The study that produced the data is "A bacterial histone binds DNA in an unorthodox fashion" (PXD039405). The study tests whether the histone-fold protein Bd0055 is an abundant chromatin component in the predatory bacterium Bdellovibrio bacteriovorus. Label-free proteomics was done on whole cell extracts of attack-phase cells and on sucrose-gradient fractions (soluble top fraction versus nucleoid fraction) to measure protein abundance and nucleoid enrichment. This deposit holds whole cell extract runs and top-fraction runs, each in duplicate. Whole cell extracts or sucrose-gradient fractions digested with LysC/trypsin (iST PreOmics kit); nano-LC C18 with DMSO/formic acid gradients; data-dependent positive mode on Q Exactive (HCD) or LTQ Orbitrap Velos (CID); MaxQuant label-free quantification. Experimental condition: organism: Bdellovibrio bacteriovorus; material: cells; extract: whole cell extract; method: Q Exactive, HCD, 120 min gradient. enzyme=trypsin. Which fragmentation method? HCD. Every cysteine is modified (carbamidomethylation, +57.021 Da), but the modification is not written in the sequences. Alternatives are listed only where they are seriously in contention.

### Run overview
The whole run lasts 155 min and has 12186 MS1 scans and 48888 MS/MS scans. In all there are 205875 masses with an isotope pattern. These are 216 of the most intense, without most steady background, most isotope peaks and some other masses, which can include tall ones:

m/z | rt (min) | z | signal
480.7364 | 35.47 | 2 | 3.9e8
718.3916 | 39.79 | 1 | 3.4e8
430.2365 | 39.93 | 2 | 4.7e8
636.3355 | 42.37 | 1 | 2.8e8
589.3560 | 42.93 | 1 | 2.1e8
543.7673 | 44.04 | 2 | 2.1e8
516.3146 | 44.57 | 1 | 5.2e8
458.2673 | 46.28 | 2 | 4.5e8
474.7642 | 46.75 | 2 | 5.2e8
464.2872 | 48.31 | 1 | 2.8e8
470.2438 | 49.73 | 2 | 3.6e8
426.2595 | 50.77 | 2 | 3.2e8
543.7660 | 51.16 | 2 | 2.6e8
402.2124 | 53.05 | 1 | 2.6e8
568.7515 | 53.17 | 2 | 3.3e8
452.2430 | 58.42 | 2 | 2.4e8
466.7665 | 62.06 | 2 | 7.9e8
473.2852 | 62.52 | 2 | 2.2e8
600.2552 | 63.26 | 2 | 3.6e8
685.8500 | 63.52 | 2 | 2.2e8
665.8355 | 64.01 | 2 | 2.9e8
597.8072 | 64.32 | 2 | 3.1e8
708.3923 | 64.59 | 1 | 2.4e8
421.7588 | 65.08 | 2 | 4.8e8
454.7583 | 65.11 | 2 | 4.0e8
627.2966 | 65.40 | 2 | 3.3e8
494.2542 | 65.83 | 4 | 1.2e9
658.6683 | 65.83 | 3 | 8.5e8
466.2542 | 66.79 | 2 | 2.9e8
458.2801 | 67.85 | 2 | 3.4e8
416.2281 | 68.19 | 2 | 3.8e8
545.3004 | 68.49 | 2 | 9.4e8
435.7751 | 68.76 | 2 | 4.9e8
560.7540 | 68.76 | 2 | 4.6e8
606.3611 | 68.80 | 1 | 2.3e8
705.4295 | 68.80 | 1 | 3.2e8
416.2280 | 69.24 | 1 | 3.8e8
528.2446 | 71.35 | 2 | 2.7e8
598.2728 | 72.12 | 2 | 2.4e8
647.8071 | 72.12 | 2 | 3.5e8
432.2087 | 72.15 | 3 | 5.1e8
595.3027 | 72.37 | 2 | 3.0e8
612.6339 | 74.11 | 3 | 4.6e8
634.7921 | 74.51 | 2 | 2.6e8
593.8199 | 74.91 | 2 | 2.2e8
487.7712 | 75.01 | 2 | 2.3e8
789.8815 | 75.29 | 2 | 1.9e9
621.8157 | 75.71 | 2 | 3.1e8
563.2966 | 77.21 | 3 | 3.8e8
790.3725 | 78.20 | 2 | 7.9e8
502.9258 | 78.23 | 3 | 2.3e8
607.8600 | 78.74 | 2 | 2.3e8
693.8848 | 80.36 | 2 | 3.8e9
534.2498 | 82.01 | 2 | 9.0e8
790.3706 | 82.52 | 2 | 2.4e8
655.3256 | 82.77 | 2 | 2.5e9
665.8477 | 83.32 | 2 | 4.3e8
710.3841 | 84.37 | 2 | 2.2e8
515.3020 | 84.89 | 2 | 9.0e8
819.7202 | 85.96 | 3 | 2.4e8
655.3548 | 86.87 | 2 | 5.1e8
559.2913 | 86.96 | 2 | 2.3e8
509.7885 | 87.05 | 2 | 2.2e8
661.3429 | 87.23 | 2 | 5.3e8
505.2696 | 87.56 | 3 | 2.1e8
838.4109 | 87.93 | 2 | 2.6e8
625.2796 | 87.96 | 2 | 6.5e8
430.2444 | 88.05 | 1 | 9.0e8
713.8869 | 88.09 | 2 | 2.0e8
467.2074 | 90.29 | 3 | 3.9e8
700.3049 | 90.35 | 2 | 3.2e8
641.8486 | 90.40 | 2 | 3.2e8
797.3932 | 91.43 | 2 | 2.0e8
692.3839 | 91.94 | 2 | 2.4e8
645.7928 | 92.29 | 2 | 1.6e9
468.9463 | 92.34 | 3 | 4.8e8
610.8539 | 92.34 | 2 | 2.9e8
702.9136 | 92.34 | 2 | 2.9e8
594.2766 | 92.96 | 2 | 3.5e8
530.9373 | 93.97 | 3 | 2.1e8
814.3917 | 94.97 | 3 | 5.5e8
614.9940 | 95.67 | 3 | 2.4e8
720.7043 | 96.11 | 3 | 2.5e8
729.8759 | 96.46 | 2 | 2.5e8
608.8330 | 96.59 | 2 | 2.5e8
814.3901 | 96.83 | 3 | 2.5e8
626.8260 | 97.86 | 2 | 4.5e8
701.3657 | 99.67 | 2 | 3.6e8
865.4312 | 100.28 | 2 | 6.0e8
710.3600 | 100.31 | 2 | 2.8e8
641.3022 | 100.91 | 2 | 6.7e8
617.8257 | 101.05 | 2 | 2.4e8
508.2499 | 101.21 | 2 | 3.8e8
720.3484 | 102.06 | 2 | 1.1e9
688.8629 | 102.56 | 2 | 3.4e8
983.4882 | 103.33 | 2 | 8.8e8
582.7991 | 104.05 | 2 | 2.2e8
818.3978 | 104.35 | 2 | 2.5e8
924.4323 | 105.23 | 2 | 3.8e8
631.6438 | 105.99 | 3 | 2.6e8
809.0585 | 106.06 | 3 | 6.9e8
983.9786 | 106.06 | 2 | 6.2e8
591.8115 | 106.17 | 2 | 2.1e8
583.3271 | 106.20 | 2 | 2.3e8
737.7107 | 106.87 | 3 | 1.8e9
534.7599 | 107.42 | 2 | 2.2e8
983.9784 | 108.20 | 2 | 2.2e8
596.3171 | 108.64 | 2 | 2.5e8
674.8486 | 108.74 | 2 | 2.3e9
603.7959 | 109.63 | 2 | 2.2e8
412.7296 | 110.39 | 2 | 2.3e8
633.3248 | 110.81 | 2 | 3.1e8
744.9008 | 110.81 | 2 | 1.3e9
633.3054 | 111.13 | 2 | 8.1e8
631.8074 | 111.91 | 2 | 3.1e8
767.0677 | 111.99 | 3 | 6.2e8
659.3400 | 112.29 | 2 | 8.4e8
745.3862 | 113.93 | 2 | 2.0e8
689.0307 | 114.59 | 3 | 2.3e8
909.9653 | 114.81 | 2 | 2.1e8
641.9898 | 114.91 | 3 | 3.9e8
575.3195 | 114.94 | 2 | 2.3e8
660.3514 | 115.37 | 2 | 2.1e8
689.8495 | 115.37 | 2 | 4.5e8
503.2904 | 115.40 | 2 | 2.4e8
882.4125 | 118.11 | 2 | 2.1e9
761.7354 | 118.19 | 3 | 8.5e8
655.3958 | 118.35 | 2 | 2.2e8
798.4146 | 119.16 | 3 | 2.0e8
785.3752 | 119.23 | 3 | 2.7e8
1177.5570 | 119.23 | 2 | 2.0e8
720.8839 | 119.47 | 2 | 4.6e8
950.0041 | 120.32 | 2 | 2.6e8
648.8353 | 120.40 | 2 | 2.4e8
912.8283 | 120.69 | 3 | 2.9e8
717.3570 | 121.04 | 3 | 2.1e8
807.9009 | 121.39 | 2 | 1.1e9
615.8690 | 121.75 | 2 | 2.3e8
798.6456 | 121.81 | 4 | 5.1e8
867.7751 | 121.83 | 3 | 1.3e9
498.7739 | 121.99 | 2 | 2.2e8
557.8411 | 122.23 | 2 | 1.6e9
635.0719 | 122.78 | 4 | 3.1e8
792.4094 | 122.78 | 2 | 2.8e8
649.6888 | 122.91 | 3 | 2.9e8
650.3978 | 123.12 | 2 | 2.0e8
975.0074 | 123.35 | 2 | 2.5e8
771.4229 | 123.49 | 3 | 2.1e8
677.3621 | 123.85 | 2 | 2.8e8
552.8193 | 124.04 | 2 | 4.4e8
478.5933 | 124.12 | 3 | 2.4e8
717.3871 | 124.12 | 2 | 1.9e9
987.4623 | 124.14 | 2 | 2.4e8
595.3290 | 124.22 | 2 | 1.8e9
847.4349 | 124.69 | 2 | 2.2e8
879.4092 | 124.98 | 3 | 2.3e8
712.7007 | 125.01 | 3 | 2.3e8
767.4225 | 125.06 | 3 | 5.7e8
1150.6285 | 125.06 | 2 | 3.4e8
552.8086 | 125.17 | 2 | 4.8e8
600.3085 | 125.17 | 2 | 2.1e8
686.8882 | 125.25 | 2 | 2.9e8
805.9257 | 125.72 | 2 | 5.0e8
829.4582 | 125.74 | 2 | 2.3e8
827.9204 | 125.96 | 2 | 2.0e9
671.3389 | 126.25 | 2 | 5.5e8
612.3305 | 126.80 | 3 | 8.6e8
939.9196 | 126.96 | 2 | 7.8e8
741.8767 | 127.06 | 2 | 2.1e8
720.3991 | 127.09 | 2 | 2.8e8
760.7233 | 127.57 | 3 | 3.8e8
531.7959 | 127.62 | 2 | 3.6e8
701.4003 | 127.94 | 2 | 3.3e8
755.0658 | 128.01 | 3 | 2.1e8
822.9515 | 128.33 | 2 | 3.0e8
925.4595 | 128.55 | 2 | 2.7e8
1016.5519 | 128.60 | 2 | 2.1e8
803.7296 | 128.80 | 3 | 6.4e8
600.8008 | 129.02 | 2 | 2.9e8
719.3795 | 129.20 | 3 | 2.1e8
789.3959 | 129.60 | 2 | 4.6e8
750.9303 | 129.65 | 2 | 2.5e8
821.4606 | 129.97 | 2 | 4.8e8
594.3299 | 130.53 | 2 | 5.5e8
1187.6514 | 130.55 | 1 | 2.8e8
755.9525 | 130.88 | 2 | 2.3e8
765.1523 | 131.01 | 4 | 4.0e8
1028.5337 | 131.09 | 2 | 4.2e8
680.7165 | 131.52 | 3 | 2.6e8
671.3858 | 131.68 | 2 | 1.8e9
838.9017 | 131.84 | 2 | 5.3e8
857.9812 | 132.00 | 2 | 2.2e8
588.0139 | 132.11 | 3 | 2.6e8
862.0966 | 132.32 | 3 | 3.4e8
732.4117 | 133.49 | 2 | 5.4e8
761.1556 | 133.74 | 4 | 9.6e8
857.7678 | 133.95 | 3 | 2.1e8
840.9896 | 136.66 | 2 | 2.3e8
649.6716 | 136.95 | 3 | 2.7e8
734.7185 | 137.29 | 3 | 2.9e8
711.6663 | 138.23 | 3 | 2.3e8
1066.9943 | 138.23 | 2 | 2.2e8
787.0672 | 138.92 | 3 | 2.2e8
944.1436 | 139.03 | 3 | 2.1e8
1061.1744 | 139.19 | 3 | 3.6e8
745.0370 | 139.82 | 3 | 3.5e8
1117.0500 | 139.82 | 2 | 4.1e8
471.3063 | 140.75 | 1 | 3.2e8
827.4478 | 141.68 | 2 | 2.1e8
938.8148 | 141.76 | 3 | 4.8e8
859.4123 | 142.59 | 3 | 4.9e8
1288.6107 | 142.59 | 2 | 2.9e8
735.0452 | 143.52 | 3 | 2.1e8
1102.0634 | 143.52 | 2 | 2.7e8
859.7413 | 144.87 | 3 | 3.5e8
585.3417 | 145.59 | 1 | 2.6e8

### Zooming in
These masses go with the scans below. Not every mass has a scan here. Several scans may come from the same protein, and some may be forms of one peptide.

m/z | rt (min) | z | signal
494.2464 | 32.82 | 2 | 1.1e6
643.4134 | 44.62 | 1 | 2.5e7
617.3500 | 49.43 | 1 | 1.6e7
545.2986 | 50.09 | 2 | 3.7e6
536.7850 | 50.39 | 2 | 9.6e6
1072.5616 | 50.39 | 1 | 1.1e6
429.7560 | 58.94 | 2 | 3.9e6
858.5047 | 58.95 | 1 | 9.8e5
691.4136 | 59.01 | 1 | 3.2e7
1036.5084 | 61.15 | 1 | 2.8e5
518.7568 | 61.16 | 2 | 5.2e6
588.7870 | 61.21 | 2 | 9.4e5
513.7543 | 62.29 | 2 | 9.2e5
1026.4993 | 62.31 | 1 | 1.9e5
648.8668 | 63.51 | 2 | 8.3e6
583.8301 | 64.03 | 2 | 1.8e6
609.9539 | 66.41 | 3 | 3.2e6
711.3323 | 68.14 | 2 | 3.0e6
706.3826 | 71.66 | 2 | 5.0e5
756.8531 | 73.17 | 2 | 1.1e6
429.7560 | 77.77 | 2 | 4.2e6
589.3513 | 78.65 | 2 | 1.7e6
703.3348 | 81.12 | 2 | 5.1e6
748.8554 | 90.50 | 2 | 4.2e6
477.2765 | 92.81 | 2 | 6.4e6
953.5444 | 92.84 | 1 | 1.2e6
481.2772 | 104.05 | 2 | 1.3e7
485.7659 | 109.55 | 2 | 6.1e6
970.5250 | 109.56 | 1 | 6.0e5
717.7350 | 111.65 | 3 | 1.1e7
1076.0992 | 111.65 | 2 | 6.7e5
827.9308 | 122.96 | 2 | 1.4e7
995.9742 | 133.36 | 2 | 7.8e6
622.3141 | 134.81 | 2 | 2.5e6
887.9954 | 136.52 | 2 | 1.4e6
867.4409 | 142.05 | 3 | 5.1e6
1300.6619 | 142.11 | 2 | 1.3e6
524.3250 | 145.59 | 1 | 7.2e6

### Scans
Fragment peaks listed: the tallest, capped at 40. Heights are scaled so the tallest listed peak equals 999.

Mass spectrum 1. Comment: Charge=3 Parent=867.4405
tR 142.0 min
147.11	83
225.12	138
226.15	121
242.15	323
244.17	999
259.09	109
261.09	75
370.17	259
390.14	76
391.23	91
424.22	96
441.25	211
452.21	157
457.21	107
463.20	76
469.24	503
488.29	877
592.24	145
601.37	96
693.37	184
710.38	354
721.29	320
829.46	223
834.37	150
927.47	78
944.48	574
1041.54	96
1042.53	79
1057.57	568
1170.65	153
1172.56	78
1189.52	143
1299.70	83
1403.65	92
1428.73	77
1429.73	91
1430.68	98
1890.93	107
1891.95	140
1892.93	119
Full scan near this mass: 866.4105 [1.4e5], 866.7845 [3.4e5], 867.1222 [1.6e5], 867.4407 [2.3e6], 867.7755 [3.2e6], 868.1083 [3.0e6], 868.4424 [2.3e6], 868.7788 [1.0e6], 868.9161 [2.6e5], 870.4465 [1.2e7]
Candidate: LQPTGNVPSFMEEIIDNNLPFPK (secure, 99%)
Identified fragments:
- 147.11: y1
- 225.12: b2-NH3
- 226.15: y2-H2O
- 242.15: b2
- 244.17: y2
- 259.09: internal-EE
- 261.09: internal-ME
- 370.17: internal-PTGN
- 390.14: internal-MEE
- 391.23: y3
- 457.21: internal-IDNN
- 463.20: internal-PSFM
- 469.24: internal-PTGNV
- 488.29: y4
- 592.24: internal-PSFME
- 601.37: y5
- 710.38: b7
- 721.29: internal-PSFMEE
- 829.46: y7
- 927.47: y8-NH3
- 944.48: y8
- 1041.54: b10
- 1057.57: y9
- 1170.65: y10
- 1299.70: y11
- 1428.73: y12
- 1429.73: y12 13C
- 1890.93: y16

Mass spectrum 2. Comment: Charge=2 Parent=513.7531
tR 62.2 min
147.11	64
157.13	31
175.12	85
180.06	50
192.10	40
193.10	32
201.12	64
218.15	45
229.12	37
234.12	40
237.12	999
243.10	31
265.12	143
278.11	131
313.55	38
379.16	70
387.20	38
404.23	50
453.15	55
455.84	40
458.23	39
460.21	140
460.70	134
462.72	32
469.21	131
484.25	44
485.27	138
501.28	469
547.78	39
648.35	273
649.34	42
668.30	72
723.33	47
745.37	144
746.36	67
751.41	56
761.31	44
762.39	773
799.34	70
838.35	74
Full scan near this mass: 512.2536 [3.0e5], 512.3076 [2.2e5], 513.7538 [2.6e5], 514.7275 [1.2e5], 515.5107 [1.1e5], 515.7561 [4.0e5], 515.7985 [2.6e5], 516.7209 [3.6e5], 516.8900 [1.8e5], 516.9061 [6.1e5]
Candidate: TYNFPQTR (secure, 99%)
Identified fragments:
- 175.12: y1
- 237.12: a2
- 265.12: b2
- 278.11: internal-YN
- 379.16: b3
- 387.20: y3-NH3
- 404.23: y3
- 484.25: y4-NH3
- 501.28: y4
- 648.35: y5
- 745.37: y6-NH3
- 762.39: y6

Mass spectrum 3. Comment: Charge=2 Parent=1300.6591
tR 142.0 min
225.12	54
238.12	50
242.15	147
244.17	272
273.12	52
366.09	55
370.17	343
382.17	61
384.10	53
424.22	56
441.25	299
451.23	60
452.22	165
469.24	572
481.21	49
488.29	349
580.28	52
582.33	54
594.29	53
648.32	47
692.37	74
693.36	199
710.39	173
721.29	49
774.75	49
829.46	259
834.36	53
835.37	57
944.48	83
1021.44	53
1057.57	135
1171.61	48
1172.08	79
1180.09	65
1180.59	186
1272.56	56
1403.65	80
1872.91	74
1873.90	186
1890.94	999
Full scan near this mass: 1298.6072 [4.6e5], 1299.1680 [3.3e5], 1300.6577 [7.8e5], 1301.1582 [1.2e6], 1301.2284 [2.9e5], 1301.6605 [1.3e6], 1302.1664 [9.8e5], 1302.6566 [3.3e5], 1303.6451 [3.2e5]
Same neutral mass as scan 1, at another charge and at about the same time. Shared peaks include scan 1's b2, b7, y2, y4, y7, y8, y9 and y16.
Candidate: LQPTGNVPSFMEEIIDNNLPFPK (probable, 90%)
Identified fragments:
- 225.12: b2-NH3
- 242.15: b2
- 244.17: y2
- 273.12: internal-TGN
- 370.17: internal-PTGN
- 469.24: internal-PTGNV
- 488.29: y4
- 594.29: b6-NH3
- 692.37: b7-H2O
- 693.36: b7-NH3
- 710.39: b7
- 721.29: internal-PSFMEE
- 829.46: y7
- 944.48: y8
- 1057.57: y9
- 1180.09: y21++
- 1872.91: y16-H2O
- 1873.90: y16-NH3
- 1890.94: y16

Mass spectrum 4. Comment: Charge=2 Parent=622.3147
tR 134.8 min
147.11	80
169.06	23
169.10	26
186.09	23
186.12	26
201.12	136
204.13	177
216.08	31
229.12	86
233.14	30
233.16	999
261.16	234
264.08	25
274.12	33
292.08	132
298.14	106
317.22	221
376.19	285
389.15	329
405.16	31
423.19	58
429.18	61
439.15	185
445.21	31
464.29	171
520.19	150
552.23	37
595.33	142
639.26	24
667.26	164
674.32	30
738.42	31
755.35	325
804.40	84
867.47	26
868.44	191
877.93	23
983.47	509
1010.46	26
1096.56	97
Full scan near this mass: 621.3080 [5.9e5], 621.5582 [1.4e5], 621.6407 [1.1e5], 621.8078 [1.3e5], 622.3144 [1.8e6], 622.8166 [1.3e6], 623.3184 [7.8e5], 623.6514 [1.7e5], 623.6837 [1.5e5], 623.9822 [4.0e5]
Candidate: FLDICMFLGK (secure, 99%)
Identified fragments:
- 147.11: y1
- 186.12: y2-H2O
- 201.12: internal-LD-CO
- 204.13: y2
- 229.12: internal-LD
- 233.16: a2
- 261.16: b2
- 264.08: internal-CM-CO
- 274.12: internal-IC
- 292.08: internal-CM
- 317.22: y3
- 376.19: b3
- 389.15: internal-DIC
- 405.16: internal-ICM
- 439.15: internal-CMF
- 464.29: y4
- 520.19: internal-DICM
- 552.23: internal-ICMF
- 595.33: y5
- 755.35: y6
- 868.44: y7
- 983.47: y8
- 1096.56: y9

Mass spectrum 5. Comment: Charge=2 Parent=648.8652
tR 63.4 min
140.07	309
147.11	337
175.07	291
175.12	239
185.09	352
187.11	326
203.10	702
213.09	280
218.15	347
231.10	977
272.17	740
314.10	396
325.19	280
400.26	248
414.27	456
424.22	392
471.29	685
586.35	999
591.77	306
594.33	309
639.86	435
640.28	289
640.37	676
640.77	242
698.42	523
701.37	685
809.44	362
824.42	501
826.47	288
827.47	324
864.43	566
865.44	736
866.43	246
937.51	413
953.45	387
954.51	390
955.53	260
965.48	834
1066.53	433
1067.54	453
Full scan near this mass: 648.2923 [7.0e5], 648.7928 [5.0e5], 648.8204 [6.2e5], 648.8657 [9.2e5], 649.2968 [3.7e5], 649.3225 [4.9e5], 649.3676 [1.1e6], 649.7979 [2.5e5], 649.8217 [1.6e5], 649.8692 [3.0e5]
Candidate: QTIQQNLGPVAK (secure, 99%)
Identified fragments:
- 147.11: y1
- 213.09: b2-NH3
- 218.15: y2
- 325.19: b3-H2O
- 414.27: y4
- 471.29: y5
- 639.86: prec-H2O++
- 698.42: y7
- 809.44: y8-NH3
- 826.47: y8
- 865.44: b8-H2O
- 866.43: b8-NH3
- 937.51: y9-NH3
- 954.51: y9

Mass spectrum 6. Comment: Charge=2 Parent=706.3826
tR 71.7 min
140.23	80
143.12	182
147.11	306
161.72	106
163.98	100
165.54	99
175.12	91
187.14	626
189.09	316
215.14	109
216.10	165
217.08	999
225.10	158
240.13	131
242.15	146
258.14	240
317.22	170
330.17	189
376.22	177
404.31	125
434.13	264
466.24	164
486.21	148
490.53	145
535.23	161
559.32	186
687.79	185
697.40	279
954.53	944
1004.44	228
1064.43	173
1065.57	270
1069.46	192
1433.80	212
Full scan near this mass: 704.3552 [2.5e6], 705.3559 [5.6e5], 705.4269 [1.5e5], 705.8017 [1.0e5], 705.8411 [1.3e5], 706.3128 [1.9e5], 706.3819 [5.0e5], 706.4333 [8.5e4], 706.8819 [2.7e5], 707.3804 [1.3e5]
Candidate: SELQSGLHALTQK (secure, 99%)
Identified fragments:
- 147.11: y1
- 187.14: internal-LT-CO
- 189.09: a2
- 215.14: internal-LT
- 216.10: internal-QS
- 217.08: b2
- 242.15: internal-LQ
- 258.14: y2-NH3
- 330.17: b3
- 376.22: y3
- 697.40: y6
- 954.53: y9
- 1065.57: y10-NH3

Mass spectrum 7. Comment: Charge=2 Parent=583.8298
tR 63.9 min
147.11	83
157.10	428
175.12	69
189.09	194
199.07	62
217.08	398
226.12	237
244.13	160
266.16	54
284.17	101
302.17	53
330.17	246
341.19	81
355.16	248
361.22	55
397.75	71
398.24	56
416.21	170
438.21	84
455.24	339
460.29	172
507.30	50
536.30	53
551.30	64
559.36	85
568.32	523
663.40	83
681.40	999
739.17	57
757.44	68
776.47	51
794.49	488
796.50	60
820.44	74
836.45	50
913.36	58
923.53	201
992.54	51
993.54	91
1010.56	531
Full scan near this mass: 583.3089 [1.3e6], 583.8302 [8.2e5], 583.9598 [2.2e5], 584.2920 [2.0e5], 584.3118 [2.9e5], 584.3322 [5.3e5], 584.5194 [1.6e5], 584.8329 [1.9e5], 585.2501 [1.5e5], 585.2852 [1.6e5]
Candidate: GVSEILINGHK (secure, 99%)
Identified fragments:
- 147.11: y1
- 157.10: b2
- 189.09: internal-SE-CO
- 199.07: internal-SE-H2O
- 217.08: internal-SE
- 226.12: b3-H2O
- 244.13: b3
- 266.16: y2-H2O
- 284.17: y2
- 330.17: internal-SEI
- 341.19: y3
- 355.16: b4-H2O
- 397.75: y7++
- 398.24: internal-LING
- 438.21: y4-NH3
- 455.24: y4
- 568.32: y5
- 681.40: y6
- 794.49: y7
- 923.53: y8
- 993.54: y9-NH3
- 1010.56: y9

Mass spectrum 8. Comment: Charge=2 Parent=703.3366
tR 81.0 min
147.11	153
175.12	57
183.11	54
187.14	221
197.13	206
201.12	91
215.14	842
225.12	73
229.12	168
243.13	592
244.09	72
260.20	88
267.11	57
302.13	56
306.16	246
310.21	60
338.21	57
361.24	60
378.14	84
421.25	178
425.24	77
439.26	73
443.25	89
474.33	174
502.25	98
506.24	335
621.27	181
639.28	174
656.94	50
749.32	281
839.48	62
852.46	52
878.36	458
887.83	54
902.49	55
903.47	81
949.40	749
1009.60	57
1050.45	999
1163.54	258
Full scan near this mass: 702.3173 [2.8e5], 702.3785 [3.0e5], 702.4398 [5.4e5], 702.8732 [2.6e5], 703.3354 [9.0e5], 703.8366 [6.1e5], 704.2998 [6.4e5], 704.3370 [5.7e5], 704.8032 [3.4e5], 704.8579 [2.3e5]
Candidate: ELLTAEQDAEMR (secure, 99%)
Identified fragments:
- 175.12: y1
- 215.14: a2
- 225.12: b2-H2O
- 243.13: b2
- 244.09: internal-QD
- 302.13: internal-TAE
- 306.16: y2
- 338.21: b3-H2O
- 439.26: b4-H2O
- 506.24: y4
- 621.27: y5
- 749.32: y6
- 878.36: y7
- 949.40: y8
- 1050.45: y9
- 1163.54: y10

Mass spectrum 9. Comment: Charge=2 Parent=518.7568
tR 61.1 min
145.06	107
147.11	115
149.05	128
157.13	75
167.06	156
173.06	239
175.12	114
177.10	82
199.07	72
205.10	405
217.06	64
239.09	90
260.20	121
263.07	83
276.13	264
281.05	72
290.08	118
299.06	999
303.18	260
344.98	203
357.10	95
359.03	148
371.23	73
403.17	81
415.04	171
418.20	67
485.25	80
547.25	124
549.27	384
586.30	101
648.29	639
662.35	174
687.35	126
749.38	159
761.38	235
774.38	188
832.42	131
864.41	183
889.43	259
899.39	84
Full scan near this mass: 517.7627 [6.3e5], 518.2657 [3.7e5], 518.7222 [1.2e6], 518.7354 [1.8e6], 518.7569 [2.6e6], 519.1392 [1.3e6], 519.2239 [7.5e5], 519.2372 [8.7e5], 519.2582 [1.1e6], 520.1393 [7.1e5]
Candidate: FGAITEDGAR (secure, 99%)
Identified fragments:
- 175.12: y1
- 177.10: a2
- 205.10: b2
- 276.13: b3
- 303.18: y3
- 418.20: y4
- 547.25: y5
- 648.29: y6
- 761.38: y7
- 832.42: y8
- 889.43: y9
Looks chimeric with: M[Oxidation]DSTTYFR, charge 2, m/z 518.72; its peaks: b2 263.07, y3 485.25, y4 586.30, y5 687.35, y6 774.38

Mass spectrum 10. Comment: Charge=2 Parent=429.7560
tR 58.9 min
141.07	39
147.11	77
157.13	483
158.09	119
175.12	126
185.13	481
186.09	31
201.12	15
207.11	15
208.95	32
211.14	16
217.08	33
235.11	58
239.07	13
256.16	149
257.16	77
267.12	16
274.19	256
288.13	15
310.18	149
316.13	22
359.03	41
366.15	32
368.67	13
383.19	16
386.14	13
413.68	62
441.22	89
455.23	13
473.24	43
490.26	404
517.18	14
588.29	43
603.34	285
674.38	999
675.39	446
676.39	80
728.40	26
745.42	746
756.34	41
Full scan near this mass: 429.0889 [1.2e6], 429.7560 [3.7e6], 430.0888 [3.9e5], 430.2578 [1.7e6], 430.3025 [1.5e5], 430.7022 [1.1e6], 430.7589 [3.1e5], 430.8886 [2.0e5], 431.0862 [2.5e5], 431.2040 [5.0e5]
Candidate: IAAISEVR (secure, 99%)
Identified fragments:
- 157.13: a2
- 158.09: y1-NH3
- 175.12: y1
- 185.13: b2
- 201.12: internal-IS
- 217.08: internal-SE
- 256.16: b3
- 257.16: y2-NH3
- 274.19: y2
- 473.24: y4-NH3
- 490.26: y4
- 603.34: y5
- 674.38: y6
- 728.40: y7-NH3
- 745.42: y7

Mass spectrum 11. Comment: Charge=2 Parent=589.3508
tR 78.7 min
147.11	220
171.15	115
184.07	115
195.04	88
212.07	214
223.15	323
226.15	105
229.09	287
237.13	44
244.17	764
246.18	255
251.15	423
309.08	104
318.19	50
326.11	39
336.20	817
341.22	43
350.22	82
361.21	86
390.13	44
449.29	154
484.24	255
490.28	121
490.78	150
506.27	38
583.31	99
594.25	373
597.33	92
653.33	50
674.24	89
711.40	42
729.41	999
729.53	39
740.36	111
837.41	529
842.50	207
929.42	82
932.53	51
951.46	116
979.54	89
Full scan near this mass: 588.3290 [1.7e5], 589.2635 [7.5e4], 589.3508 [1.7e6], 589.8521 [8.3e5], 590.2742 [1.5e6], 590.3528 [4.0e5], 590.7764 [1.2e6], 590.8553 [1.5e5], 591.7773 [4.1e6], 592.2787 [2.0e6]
Candidate: VVHLPTGIDVK (favoured, 70%); VVHIPTGIDVK (outside chance, 25%)
Mass alone cannot separate the I and L versions.
Identified fragments (first sequence):
- 147.11: y1
- 171.15: a2
- 223.15: internal-HL-CO
- 237.13: internal-VH
- 246.18: y2
- 251.15: internal-HL
- 318.19: b3-H2O
- 336.20: b3
- 350.22: internal-VHL
- 361.21: y3
- 449.29: b4
- 484.24: internal-PTGID
- 490.28: y9++
- 583.31: internal-PTGIDV
- 711.40: y7-H2O
- 729.41: y7
- 842.50: y8
- 932.53: b9
- 979.54: y9

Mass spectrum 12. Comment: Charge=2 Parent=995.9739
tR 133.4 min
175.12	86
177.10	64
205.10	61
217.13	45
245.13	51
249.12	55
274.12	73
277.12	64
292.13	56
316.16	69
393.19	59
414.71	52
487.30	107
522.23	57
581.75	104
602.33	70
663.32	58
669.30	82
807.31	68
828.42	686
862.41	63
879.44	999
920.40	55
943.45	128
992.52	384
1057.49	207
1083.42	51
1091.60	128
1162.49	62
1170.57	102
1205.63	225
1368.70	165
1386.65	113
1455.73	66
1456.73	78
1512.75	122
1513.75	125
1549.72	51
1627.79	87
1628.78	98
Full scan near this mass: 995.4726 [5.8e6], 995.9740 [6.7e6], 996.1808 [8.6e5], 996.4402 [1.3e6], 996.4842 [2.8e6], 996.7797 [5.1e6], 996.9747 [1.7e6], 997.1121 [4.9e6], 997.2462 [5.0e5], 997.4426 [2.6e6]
Candidate: GFSADGSYNVIPIFEMSR with an M+1 precursor (secure, 99%)
Identified fragments:
- 175.12: y1
- 177.10: a2
- 205.10: b2
- 249.12: internal-FE-CO
- 274.12: b3-H2O
- 277.12: internal-FE
- 292.13: b3
- 393.19: y3
- 522.23: y4
- 669.30: y5
- 862.41: y7-NH3
- 879.44: y7
- 992.52: y8
- 1205.63: y10
- 1368.70: y11
- 1455.73: y12
- 1456.73: y12 13C
- 1512.75: y13
- 1513.75: y13 13C
- 1627.79: y14

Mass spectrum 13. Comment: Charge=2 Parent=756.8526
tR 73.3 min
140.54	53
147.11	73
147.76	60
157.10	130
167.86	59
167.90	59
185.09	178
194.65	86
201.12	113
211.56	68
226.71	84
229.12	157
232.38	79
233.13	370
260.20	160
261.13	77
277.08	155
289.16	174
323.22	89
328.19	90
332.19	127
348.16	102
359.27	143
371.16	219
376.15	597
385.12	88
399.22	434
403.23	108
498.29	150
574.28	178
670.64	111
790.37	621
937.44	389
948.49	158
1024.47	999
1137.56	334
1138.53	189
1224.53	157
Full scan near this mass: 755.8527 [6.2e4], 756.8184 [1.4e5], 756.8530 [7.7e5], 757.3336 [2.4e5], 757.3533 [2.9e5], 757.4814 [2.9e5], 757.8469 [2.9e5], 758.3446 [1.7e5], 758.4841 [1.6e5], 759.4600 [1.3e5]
Candidate: VEM[Oxidation]ISFSEGNAGGAK (favoured, 70%); VEM[Oxidation]LSFSEGNAGGAK (outside chance, 25%)
Mass alone cannot separate the I and L versions.
Identified fragments (first sequence):
- 147.11: y1
- 201.12: a2
- 229.12: b2
- 233.13: internal-M[Oxidation]I-CO
- 261.13: internal-M[Oxidation]I
- 277.08: internal-EM[Oxidation]
- 332.19: y4
- 348.16: a3
- 376.15: b3
- 403.23: y5
- 790.37: y9
- 937.44: y10
- 1024.47: y11
- 1137.56: y12

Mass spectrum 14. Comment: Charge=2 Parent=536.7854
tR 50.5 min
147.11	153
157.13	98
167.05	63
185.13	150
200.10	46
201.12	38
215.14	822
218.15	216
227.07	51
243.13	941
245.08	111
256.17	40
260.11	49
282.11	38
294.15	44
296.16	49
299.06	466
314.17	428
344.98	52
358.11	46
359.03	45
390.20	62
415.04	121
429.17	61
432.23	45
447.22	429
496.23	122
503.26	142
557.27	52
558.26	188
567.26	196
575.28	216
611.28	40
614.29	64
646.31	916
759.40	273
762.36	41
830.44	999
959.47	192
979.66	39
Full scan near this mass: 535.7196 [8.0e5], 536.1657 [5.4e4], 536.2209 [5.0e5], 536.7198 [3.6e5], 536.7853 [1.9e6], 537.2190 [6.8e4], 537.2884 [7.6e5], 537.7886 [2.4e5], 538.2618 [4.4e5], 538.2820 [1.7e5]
Candidate: LEALAQGGDAK (secure, 99%)
Identified fragments:
- 147.11: y1
- 157.13: internal-AL-CO
- 185.13: internal-AL
- 200.10: internal-AQ
- 201.12: y2-NH3
- 215.14: a2
- 218.15: y2
- 243.13: b2
- 256.17: internal-ALA
- 296.16: b3-H2O
- 314.17: b3
- 390.20: y4
- 447.22: y5
- 557.27: y6-H2O
- 575.28: y6
- 646.31: y7
- 759.40: y8
- 830.44: y9
- 959.47: y10

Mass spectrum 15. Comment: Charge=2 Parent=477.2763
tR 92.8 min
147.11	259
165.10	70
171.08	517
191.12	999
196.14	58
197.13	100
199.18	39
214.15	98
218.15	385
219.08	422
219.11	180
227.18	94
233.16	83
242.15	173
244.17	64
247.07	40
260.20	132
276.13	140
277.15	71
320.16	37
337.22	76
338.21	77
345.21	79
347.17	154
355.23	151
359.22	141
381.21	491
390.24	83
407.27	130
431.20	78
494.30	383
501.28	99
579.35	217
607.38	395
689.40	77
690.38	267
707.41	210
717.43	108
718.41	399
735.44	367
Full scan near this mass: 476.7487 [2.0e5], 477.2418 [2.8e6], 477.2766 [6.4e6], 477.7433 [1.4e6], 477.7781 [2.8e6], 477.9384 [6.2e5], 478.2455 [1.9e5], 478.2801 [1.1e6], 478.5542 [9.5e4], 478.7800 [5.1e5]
Candidate: AFQILYAK (secure, 99%)
Identified fragments:
- 147.11: y1
- 191.12: a2
- 199.18: internal-IL-CO
- 214.15: internal-QI-CO
- 218.15: y2
- 219.11: b2
- 227.18: internal-IL
- 242.15: internal-QI
- 276.13: internal-FQ
- 277.15: internal-LY
- 347.17: b3
- 355.23: internal-QIL
- 381.21: y3
- 390.24: internal-ILY
- 494.30: y4
- 607.38: y5
- 718.41: y6-NH3
- 735.44: y6

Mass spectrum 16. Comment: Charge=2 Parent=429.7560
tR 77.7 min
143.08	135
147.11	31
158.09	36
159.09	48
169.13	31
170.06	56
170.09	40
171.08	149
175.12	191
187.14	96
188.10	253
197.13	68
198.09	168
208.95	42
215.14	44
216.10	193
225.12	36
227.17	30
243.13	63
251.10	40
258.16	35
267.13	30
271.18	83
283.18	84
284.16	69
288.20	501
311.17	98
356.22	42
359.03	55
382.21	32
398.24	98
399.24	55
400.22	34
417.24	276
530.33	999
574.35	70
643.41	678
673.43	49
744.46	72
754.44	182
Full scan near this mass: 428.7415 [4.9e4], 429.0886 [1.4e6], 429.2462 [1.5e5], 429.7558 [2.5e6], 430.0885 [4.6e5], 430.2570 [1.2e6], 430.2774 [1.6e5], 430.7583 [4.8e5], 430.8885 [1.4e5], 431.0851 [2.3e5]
Candidate: NTILEIR (secure, 99%)
Identified fragments:
- 158.09: y1-NH3
- 175.12: y1
- 187.14: internal-TI-CO
- 188.10: a2
- 197.13: internal-TI-H2O
- 198.09: b2-H2O
- 215.14: internal-TI
- 216.10: b2
- 225.12: internal-LE-H2O
- 227.17: internal-IL
- 243.13: internal-LE
- 271.18: y2-NH3
- 288.20: y2
- 311.17: b3-H2O
- 356.22: internal-ILE
- 399.24: y3-H2O
- 400.22: y3-NH3
- 417.24: y3
- 530.33: y4
- 643.41: y5
- 744.46: y6

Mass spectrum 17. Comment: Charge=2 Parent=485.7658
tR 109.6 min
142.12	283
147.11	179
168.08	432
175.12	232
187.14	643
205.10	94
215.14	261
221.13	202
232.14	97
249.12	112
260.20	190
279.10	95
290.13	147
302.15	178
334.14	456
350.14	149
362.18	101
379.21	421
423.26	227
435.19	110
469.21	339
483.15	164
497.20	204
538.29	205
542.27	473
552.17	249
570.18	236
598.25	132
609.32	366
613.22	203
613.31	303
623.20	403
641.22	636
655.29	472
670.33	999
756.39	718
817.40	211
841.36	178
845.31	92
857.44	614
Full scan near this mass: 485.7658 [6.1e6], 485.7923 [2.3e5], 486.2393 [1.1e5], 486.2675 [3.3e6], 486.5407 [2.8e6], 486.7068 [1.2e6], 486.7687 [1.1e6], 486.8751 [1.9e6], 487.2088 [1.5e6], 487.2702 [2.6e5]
Candidate: ITFADYIK (secure, 99%)
Identified fragments:
- 147.11: y1
- 187.14: a2
- 215.14: b2
- 260.20: y2
- 334.14: internal-FAD
- 423.26: y3
- 435.19: internal-TFAD
- 497.20: internal-FADY
- 538.29: y4
- 609.32: y5
- 756.39: y6
- 857.44: y7

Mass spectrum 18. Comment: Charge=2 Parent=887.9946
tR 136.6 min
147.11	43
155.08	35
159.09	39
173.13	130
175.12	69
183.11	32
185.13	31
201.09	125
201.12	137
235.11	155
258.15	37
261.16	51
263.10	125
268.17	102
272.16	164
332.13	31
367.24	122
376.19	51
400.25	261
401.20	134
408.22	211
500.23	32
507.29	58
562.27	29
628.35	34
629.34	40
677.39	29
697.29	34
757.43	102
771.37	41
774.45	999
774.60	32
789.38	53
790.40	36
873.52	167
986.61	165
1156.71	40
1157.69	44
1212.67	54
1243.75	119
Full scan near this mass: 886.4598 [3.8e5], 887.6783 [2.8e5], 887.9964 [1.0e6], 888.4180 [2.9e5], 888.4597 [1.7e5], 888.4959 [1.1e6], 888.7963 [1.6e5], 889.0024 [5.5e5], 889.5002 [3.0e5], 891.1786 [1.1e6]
Candidate: SLAEMSGLLVPGLVFNK (secure, 99%)
Identified fragments:
- 147.11: y1
- 155.08: internal-PG
- 173.13: a2
- 183.11: b2-H2O
- 185.13: internal-LA
- 201.09: internal-AE
- 201.12: b2
- 258.15: internal-SGL
- 261.16: y2
- 268.17: internal-PGL
- 272.16: b3
- 332.13: internal-AEM
- 367.24: internal-LVPG
- 401.20: b4
- 408.22: y3
- 507.29: y4
- 628.35: internal-PGLVFN
- 677.39: y6
- 757.43: y7-NH3
- 771.37: b8-H2O
- 774.45: y7
- 789.38: b8
- 873.52: y8
- 986.61: y9
- 1156.71: y11
- 1243.75: y12

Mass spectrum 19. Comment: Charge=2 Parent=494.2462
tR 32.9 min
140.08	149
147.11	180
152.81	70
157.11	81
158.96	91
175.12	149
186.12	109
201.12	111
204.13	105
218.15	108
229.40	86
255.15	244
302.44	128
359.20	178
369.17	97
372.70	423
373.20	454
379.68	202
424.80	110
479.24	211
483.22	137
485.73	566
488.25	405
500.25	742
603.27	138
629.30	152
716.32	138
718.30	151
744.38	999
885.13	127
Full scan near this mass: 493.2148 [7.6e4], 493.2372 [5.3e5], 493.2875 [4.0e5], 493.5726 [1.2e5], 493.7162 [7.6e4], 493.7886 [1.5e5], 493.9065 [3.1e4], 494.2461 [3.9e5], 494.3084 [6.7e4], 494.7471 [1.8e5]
Candidate: RIDDESPR (secure, 99%)
Identified fragments:
- 157.11: y1-H2O
- 175.12: y1
- 255.15: y2-NH3
- 359.20: y3
- 483.22: b4-NH3
- 485.73: prec-NH3++
- 488.25: y4
- 500.25: b4
- 603.27: y5
- 716.32: b6
- 718.30: y6

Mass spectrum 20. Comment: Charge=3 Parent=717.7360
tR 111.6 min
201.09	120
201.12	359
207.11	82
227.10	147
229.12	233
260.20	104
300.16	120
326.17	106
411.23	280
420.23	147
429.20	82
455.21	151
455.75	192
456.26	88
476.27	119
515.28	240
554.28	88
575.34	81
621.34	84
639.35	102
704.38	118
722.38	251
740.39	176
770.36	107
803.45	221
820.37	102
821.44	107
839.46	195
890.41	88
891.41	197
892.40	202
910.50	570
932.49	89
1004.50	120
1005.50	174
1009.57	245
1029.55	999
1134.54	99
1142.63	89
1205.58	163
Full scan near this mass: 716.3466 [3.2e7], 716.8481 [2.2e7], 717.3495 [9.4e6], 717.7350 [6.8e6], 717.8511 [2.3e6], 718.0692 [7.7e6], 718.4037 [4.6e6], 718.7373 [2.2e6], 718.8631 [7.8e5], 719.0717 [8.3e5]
Candidate: IHTSTVTVAVIPEVEVSEIK (secure, 99%)
Identified fragments:
- 201.12: internal-TV
- 227.10: internal-PE
- 229.12: internal-EV
- 260.20: y2
- 326.17: internal-PEV
- 411.23: b8-H2O++
- 420.23: b8++
- 455.21: internal-PEVE
- 455.75: b9++
- 476.27: y4
- 515.28: y9++
- 554.28: internal-PEVEV
- 575.34: y5
- 621.34: b6-H2O
- 639.35: b6
- 704.38: y6
- 722.38: b7-H2O
- 740.39: b7
- 803.45: y7
- 821.44: b8-H2O
- 839.46: b8
- 910.50: b9
- 932.49: y8
- 1009.57: b10
- 1029.55: y9
- 1142.63: y10

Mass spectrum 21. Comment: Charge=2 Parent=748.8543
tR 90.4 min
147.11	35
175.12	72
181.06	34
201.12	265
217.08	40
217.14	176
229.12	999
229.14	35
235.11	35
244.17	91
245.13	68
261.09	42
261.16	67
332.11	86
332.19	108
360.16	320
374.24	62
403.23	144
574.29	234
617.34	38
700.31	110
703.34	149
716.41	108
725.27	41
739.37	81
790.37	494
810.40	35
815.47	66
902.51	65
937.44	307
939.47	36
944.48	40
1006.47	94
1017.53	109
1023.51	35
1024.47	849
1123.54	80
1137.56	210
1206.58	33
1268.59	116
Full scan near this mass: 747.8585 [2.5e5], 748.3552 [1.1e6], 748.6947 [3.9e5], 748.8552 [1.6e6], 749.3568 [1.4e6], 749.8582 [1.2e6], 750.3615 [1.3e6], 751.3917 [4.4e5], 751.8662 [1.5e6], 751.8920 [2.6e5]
Candidate: VEMISFSEGNAGGAK (favoured, 70%); VEMLSFSEGNAGGAK (outside chance, 25%)
Mass alone cannot separate the I and L versions.
Identified fragments (first sequence):
- 147.11: y1
- 201.12: a2
- 217.08: internal-SE
- 217.14: internal-MI-CO
- 229.12: b2
- 235.11: internal-SF
- 245.13: internal-MI
- 261.09: internal-EM
- 332.19: y4
- 360.16: b3
- 403.23: y5
- 574.29: y7
- 703.34: y8
- 790.37: y9
- 937.44: y10
- 1006.47: y11-H2O
- 1024.47: y11
- 1137.56: y12
- 1268.59: y13

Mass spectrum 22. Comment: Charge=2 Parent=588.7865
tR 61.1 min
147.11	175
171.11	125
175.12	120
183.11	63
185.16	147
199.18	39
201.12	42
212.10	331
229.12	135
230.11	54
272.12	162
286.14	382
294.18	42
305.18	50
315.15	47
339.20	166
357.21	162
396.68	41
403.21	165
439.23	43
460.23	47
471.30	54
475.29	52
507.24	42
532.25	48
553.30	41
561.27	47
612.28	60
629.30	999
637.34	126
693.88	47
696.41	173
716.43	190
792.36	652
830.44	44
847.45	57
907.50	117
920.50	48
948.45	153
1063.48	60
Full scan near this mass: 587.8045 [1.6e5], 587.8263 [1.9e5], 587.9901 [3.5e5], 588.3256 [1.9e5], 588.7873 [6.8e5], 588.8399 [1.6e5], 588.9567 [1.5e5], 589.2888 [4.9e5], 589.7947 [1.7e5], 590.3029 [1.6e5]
Candidate: LDGVYPEGGNR (secure, 99%)
Identified fragments:
- 175.12: y1
- 201.12: a2
- 229.12: b2
- 272.12: internal-DGV
- 286.14: b3
- 315.15: y6++
- 396.68: y7++
- 403.21: y4
- 532.25: y5
- 612.28: y6-NH3
- 629.30: y6
- 792.36: y7
- 948.45: y9
- 1063.48: y10

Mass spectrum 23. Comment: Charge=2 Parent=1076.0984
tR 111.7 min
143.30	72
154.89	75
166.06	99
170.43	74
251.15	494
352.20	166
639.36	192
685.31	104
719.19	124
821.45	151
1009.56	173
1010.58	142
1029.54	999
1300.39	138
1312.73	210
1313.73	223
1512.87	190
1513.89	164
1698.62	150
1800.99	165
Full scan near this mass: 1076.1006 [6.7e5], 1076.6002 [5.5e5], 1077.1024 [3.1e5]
Same neutral mass as scan 20, at another charge and at about the same time. Recurring here: that scan's b6, b10 and y9.
Candidate: IHTSTVTVAVIPEVEVSEIK (probable, 90%)
Identified fragments:
- 251.15: b2
- 352.20: b3
- 639.36: b6
- 821.45: b8-H2O
- 1009.56: b10
- 1029.54: y9
- 1312.73: y12
- 1313.73: y12 13C
- 1512.87: y14

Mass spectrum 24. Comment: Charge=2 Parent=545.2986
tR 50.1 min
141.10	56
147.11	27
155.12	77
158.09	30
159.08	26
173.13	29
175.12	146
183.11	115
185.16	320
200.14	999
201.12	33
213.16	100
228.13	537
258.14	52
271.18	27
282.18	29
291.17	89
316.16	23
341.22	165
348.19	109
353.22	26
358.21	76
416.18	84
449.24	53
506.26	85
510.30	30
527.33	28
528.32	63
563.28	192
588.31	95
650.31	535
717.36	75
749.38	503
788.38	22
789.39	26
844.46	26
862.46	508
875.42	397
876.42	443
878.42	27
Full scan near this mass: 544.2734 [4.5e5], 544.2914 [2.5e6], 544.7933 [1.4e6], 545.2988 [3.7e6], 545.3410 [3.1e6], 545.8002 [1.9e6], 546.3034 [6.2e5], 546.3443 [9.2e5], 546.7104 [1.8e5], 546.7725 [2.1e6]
Candidate: NIIVSGGTGSGK (secure, 99%)
Identified fragments:
- 147.11: y1
- 159.08: internal-GT
- 185.16: internal-IV-CO
- 200.14: a2
- 213.16: internal-IV
- 228.13: b2
- 291.17: y3
- 341.22: b3
- 348.19: y4
- 449.24: y5
- 506.26: y6
- 563.28: y7
- 650.31: y8
- 749.38: y9
- 844.46: y10-H2O
- 862.46: y10

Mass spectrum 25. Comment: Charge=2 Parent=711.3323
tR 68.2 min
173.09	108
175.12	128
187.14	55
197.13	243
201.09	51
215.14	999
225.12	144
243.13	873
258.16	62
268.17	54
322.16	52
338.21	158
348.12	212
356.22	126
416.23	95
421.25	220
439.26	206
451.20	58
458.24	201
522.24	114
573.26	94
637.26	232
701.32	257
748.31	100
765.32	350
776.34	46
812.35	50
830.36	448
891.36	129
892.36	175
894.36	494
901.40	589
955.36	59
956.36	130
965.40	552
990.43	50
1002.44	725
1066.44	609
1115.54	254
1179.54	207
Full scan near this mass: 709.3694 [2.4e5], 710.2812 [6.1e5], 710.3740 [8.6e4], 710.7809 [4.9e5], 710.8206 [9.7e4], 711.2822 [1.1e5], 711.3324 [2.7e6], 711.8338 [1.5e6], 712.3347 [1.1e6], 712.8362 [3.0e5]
Against scan 8, this peptide measures about 15.99 Da heavier. The peaks in common include that scan's b2 and y1. Moved by the same mass: scan 8's y2 to 322.16, y4 to 522.24, y5 to 637.26, y6 to 765.32, y7 to 894.36.
Candidate: ELLTAEQDAEM[Oxidation]R (secure, 99%)
Identified fragments:
- 173.09: internal-TA
- 175.12: y1
- 201.09: internal-AE
- 215.14: a2
- 225.12: b2-H2O
- 243.13: b2
- 258.16: y2-CH4SO
- 322.16: y2
- 338.21: b3-H2O
- 356.22: b3
- 439.26: b4-H2O
- 451.20: y3
- 458.24: y4-CH4SO
- 522.24: y4
- 573.26: y5-CH4SO
- 637.26: y5
- 701.32: y6-CH4SO
- 748.31: y6-NH3
- 765.32: y6
- 830.36: y7-CH4SO
- 894.36: y7
- 901.40: y8-CH4SO
- 965.40: y8
- 1002.44: y9-CH4SO
- 1066.44: y9
- 1115.54: y10-CH4SO
- 1179.54: y10

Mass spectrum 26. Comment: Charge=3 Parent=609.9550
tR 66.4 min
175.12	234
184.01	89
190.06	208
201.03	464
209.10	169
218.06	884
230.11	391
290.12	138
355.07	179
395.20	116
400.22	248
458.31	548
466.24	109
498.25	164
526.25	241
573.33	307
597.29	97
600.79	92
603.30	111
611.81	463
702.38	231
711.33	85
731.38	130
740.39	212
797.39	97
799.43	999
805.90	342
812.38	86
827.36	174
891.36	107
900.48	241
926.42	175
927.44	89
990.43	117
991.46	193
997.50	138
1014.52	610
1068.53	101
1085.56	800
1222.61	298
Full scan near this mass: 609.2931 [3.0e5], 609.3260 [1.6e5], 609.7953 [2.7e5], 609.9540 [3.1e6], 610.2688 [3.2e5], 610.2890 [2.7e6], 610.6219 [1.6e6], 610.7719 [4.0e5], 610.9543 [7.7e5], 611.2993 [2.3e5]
Candidate: GCMGTVHANTPEDAIVR (secure, 99%)
Identified fragments:
- 175.12: y1
- 190.06: a2
- 209.10: internal-HA
- 218.06: b2
- 290.12: internal-MGT
- 395.20: internal-GTVH
- 400.22: y7++
- 458.31: y4
- 573.33: y5
- 603.30: y11-NH3++
- 611.81: y11++
- 702.38: y6
- 731.38: y14-H2O++
- 740.39: y14++
- 799.43: y7
- 805.90: y15++
- 900.48: y8
- 997.50: y9-NH3
- 1014.52: y9
- 1068.53: y10-NH3
- 1085.56: y10
- 1222.61: y11

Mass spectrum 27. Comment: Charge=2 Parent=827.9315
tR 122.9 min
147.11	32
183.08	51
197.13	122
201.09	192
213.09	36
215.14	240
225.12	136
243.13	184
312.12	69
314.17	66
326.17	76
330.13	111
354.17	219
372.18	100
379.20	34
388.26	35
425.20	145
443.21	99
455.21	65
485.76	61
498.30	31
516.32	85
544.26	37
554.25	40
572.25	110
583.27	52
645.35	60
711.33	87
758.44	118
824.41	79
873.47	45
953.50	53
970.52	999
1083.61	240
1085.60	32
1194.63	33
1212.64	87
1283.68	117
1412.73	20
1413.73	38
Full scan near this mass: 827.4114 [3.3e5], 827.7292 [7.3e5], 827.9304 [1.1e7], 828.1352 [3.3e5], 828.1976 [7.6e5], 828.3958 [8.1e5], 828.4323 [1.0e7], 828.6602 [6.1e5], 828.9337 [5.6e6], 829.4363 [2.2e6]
Candidate: ELEAELPDLEQQLK (secure, 99%)
Identified fragments:
- 147.11: y1
- 183.08: internal-EA-H2O
- 201.09: internal-EA
- 213.09: internal-PD
- 215.14: a2
- 225.12: b2-H2O
- 243.13: b2
- 312.12: internal-EAE-H2O
- 314.17: internal-LEA
- 326.17: internal-LPD
- 330.13: internal-EAE
- 354.17: b3-H2O
- 372.18: b3
- 388.26: y3
- 425.20: b4-H2O
- 443.21: b4
- 455.21: internal-ELPD
- 485.76: y8++
- 498.30: y4-H2O
- 516.32: y4
- 544.26: a5
- 554.25: b5-H2O
- 572.25: b5
- 583.27: internal-PDLEQ
- 645.35: y5
- 711.33: internal-PDLEQQ
- 758.44: y6
- 873.47: y7
- 953.50: y8-NH3
- 970.52: y8
- 1083.61: y9
- 1194.63: y10-H2O
- 1212.64: y10
- 1283.68: y11
- 1412.73: y12

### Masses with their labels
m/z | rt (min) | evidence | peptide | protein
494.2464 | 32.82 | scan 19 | RIDDESPR | cpaF
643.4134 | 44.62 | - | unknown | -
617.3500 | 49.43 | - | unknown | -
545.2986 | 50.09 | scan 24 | NIIVSGGTGSGK | cpaF
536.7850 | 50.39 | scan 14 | LEALAQGGDAK | cpaF
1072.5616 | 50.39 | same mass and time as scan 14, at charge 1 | LEALAQGGDAK | cpaF
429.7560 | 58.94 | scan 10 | IAAISEVR | cpaF
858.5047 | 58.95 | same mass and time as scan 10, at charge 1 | IAAISEVR | cpaF
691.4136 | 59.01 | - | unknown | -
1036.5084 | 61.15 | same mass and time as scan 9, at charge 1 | FGAITEDGAR | cpaF
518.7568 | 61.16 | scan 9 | FGAITEDGAR | cpaF
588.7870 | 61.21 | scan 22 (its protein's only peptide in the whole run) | LDGVYPEGGNR | Probable membrane transporter protein (Q6ML59) (rests on one peptide)
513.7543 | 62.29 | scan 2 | TYNFPQTR | prfA
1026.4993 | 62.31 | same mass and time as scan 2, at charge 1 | TYNFPQTR | prfA
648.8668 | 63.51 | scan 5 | QTIQQNLGPVAK | cpaF
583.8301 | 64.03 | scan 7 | GVSEILINGHK | cpaF
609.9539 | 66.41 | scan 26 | GCMGTVHANTPEDAIVR | cpaF
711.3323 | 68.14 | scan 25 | ELLTAEQDAEM[Oxidation]R | prfA
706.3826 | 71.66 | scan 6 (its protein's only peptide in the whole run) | SELQSGLHALTQK | bolA (rests on one peptide)
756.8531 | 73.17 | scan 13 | VEM[Oxidation]ISFSEGNAGGAK (I or L uncertain) | prfA
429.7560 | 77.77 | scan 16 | NTILEIR | prfA
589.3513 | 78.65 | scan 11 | VVHLPTGIDVK (I or L uncertain) | prfA
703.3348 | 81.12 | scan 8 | ELLTAEQDAEMR | prfA
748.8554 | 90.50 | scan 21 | VEMISFSEGNAGGAK (I or L uncertain) | prfA
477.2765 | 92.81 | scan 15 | AFQILYAK | prfA
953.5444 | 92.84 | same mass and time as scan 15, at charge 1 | AFQILYAK | prfA
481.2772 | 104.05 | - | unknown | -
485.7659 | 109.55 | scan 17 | ITFADYIK | cpaF
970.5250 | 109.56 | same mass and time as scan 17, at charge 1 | ITFADYIK | cpaF
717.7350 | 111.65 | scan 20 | IHTSTVTVAVIPEVEVSEIK | prfA
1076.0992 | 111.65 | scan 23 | IHTSTVTVAVIPEVEVSEIK | prfA
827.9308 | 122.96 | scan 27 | ELEAELPDLEQQLK | prfA
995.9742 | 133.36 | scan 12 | GFSADGSYNVIPIFEMSR with an M+1 precursor | cpaF
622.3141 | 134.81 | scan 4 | FLDICMFLGK | cpaF
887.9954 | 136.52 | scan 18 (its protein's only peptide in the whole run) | SLAEMSGLLVPGLVFNK | 5-formyltetrahydrofolate cyclo-ligase (Q6MNQ4) (rests on one peptide)
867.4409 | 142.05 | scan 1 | LQPTGNVPSFMEEIIDNNLPFPK | cpaF
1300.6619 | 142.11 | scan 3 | LQPTGNVPSFMEEIIDNNLPFPK | cpaF
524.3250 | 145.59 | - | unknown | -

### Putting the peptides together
- Scans 1, 3, 4, 5, 7, 9, 10, 12, 14, 17, 19, 24 and 26: 12 peptides of CpaF protein (cpaF, Q6MPQ4). These scans cover residues 10-21, 27-37, 74-81, 116-155, 244-271, 301-326 and 339-361 of its 368 residues.
- Scans 2, 8, 11, 13, 15, 16, 20, 21, 23, 25 and 27: 8 peptides of Peptide chain release factor 1 (prfA, Q6MRK9). These scans cover residues 63-74, 83-96, 109-115, 145-159, 195-214, 244-254, 268-275 and 307-314 of its 357 residues.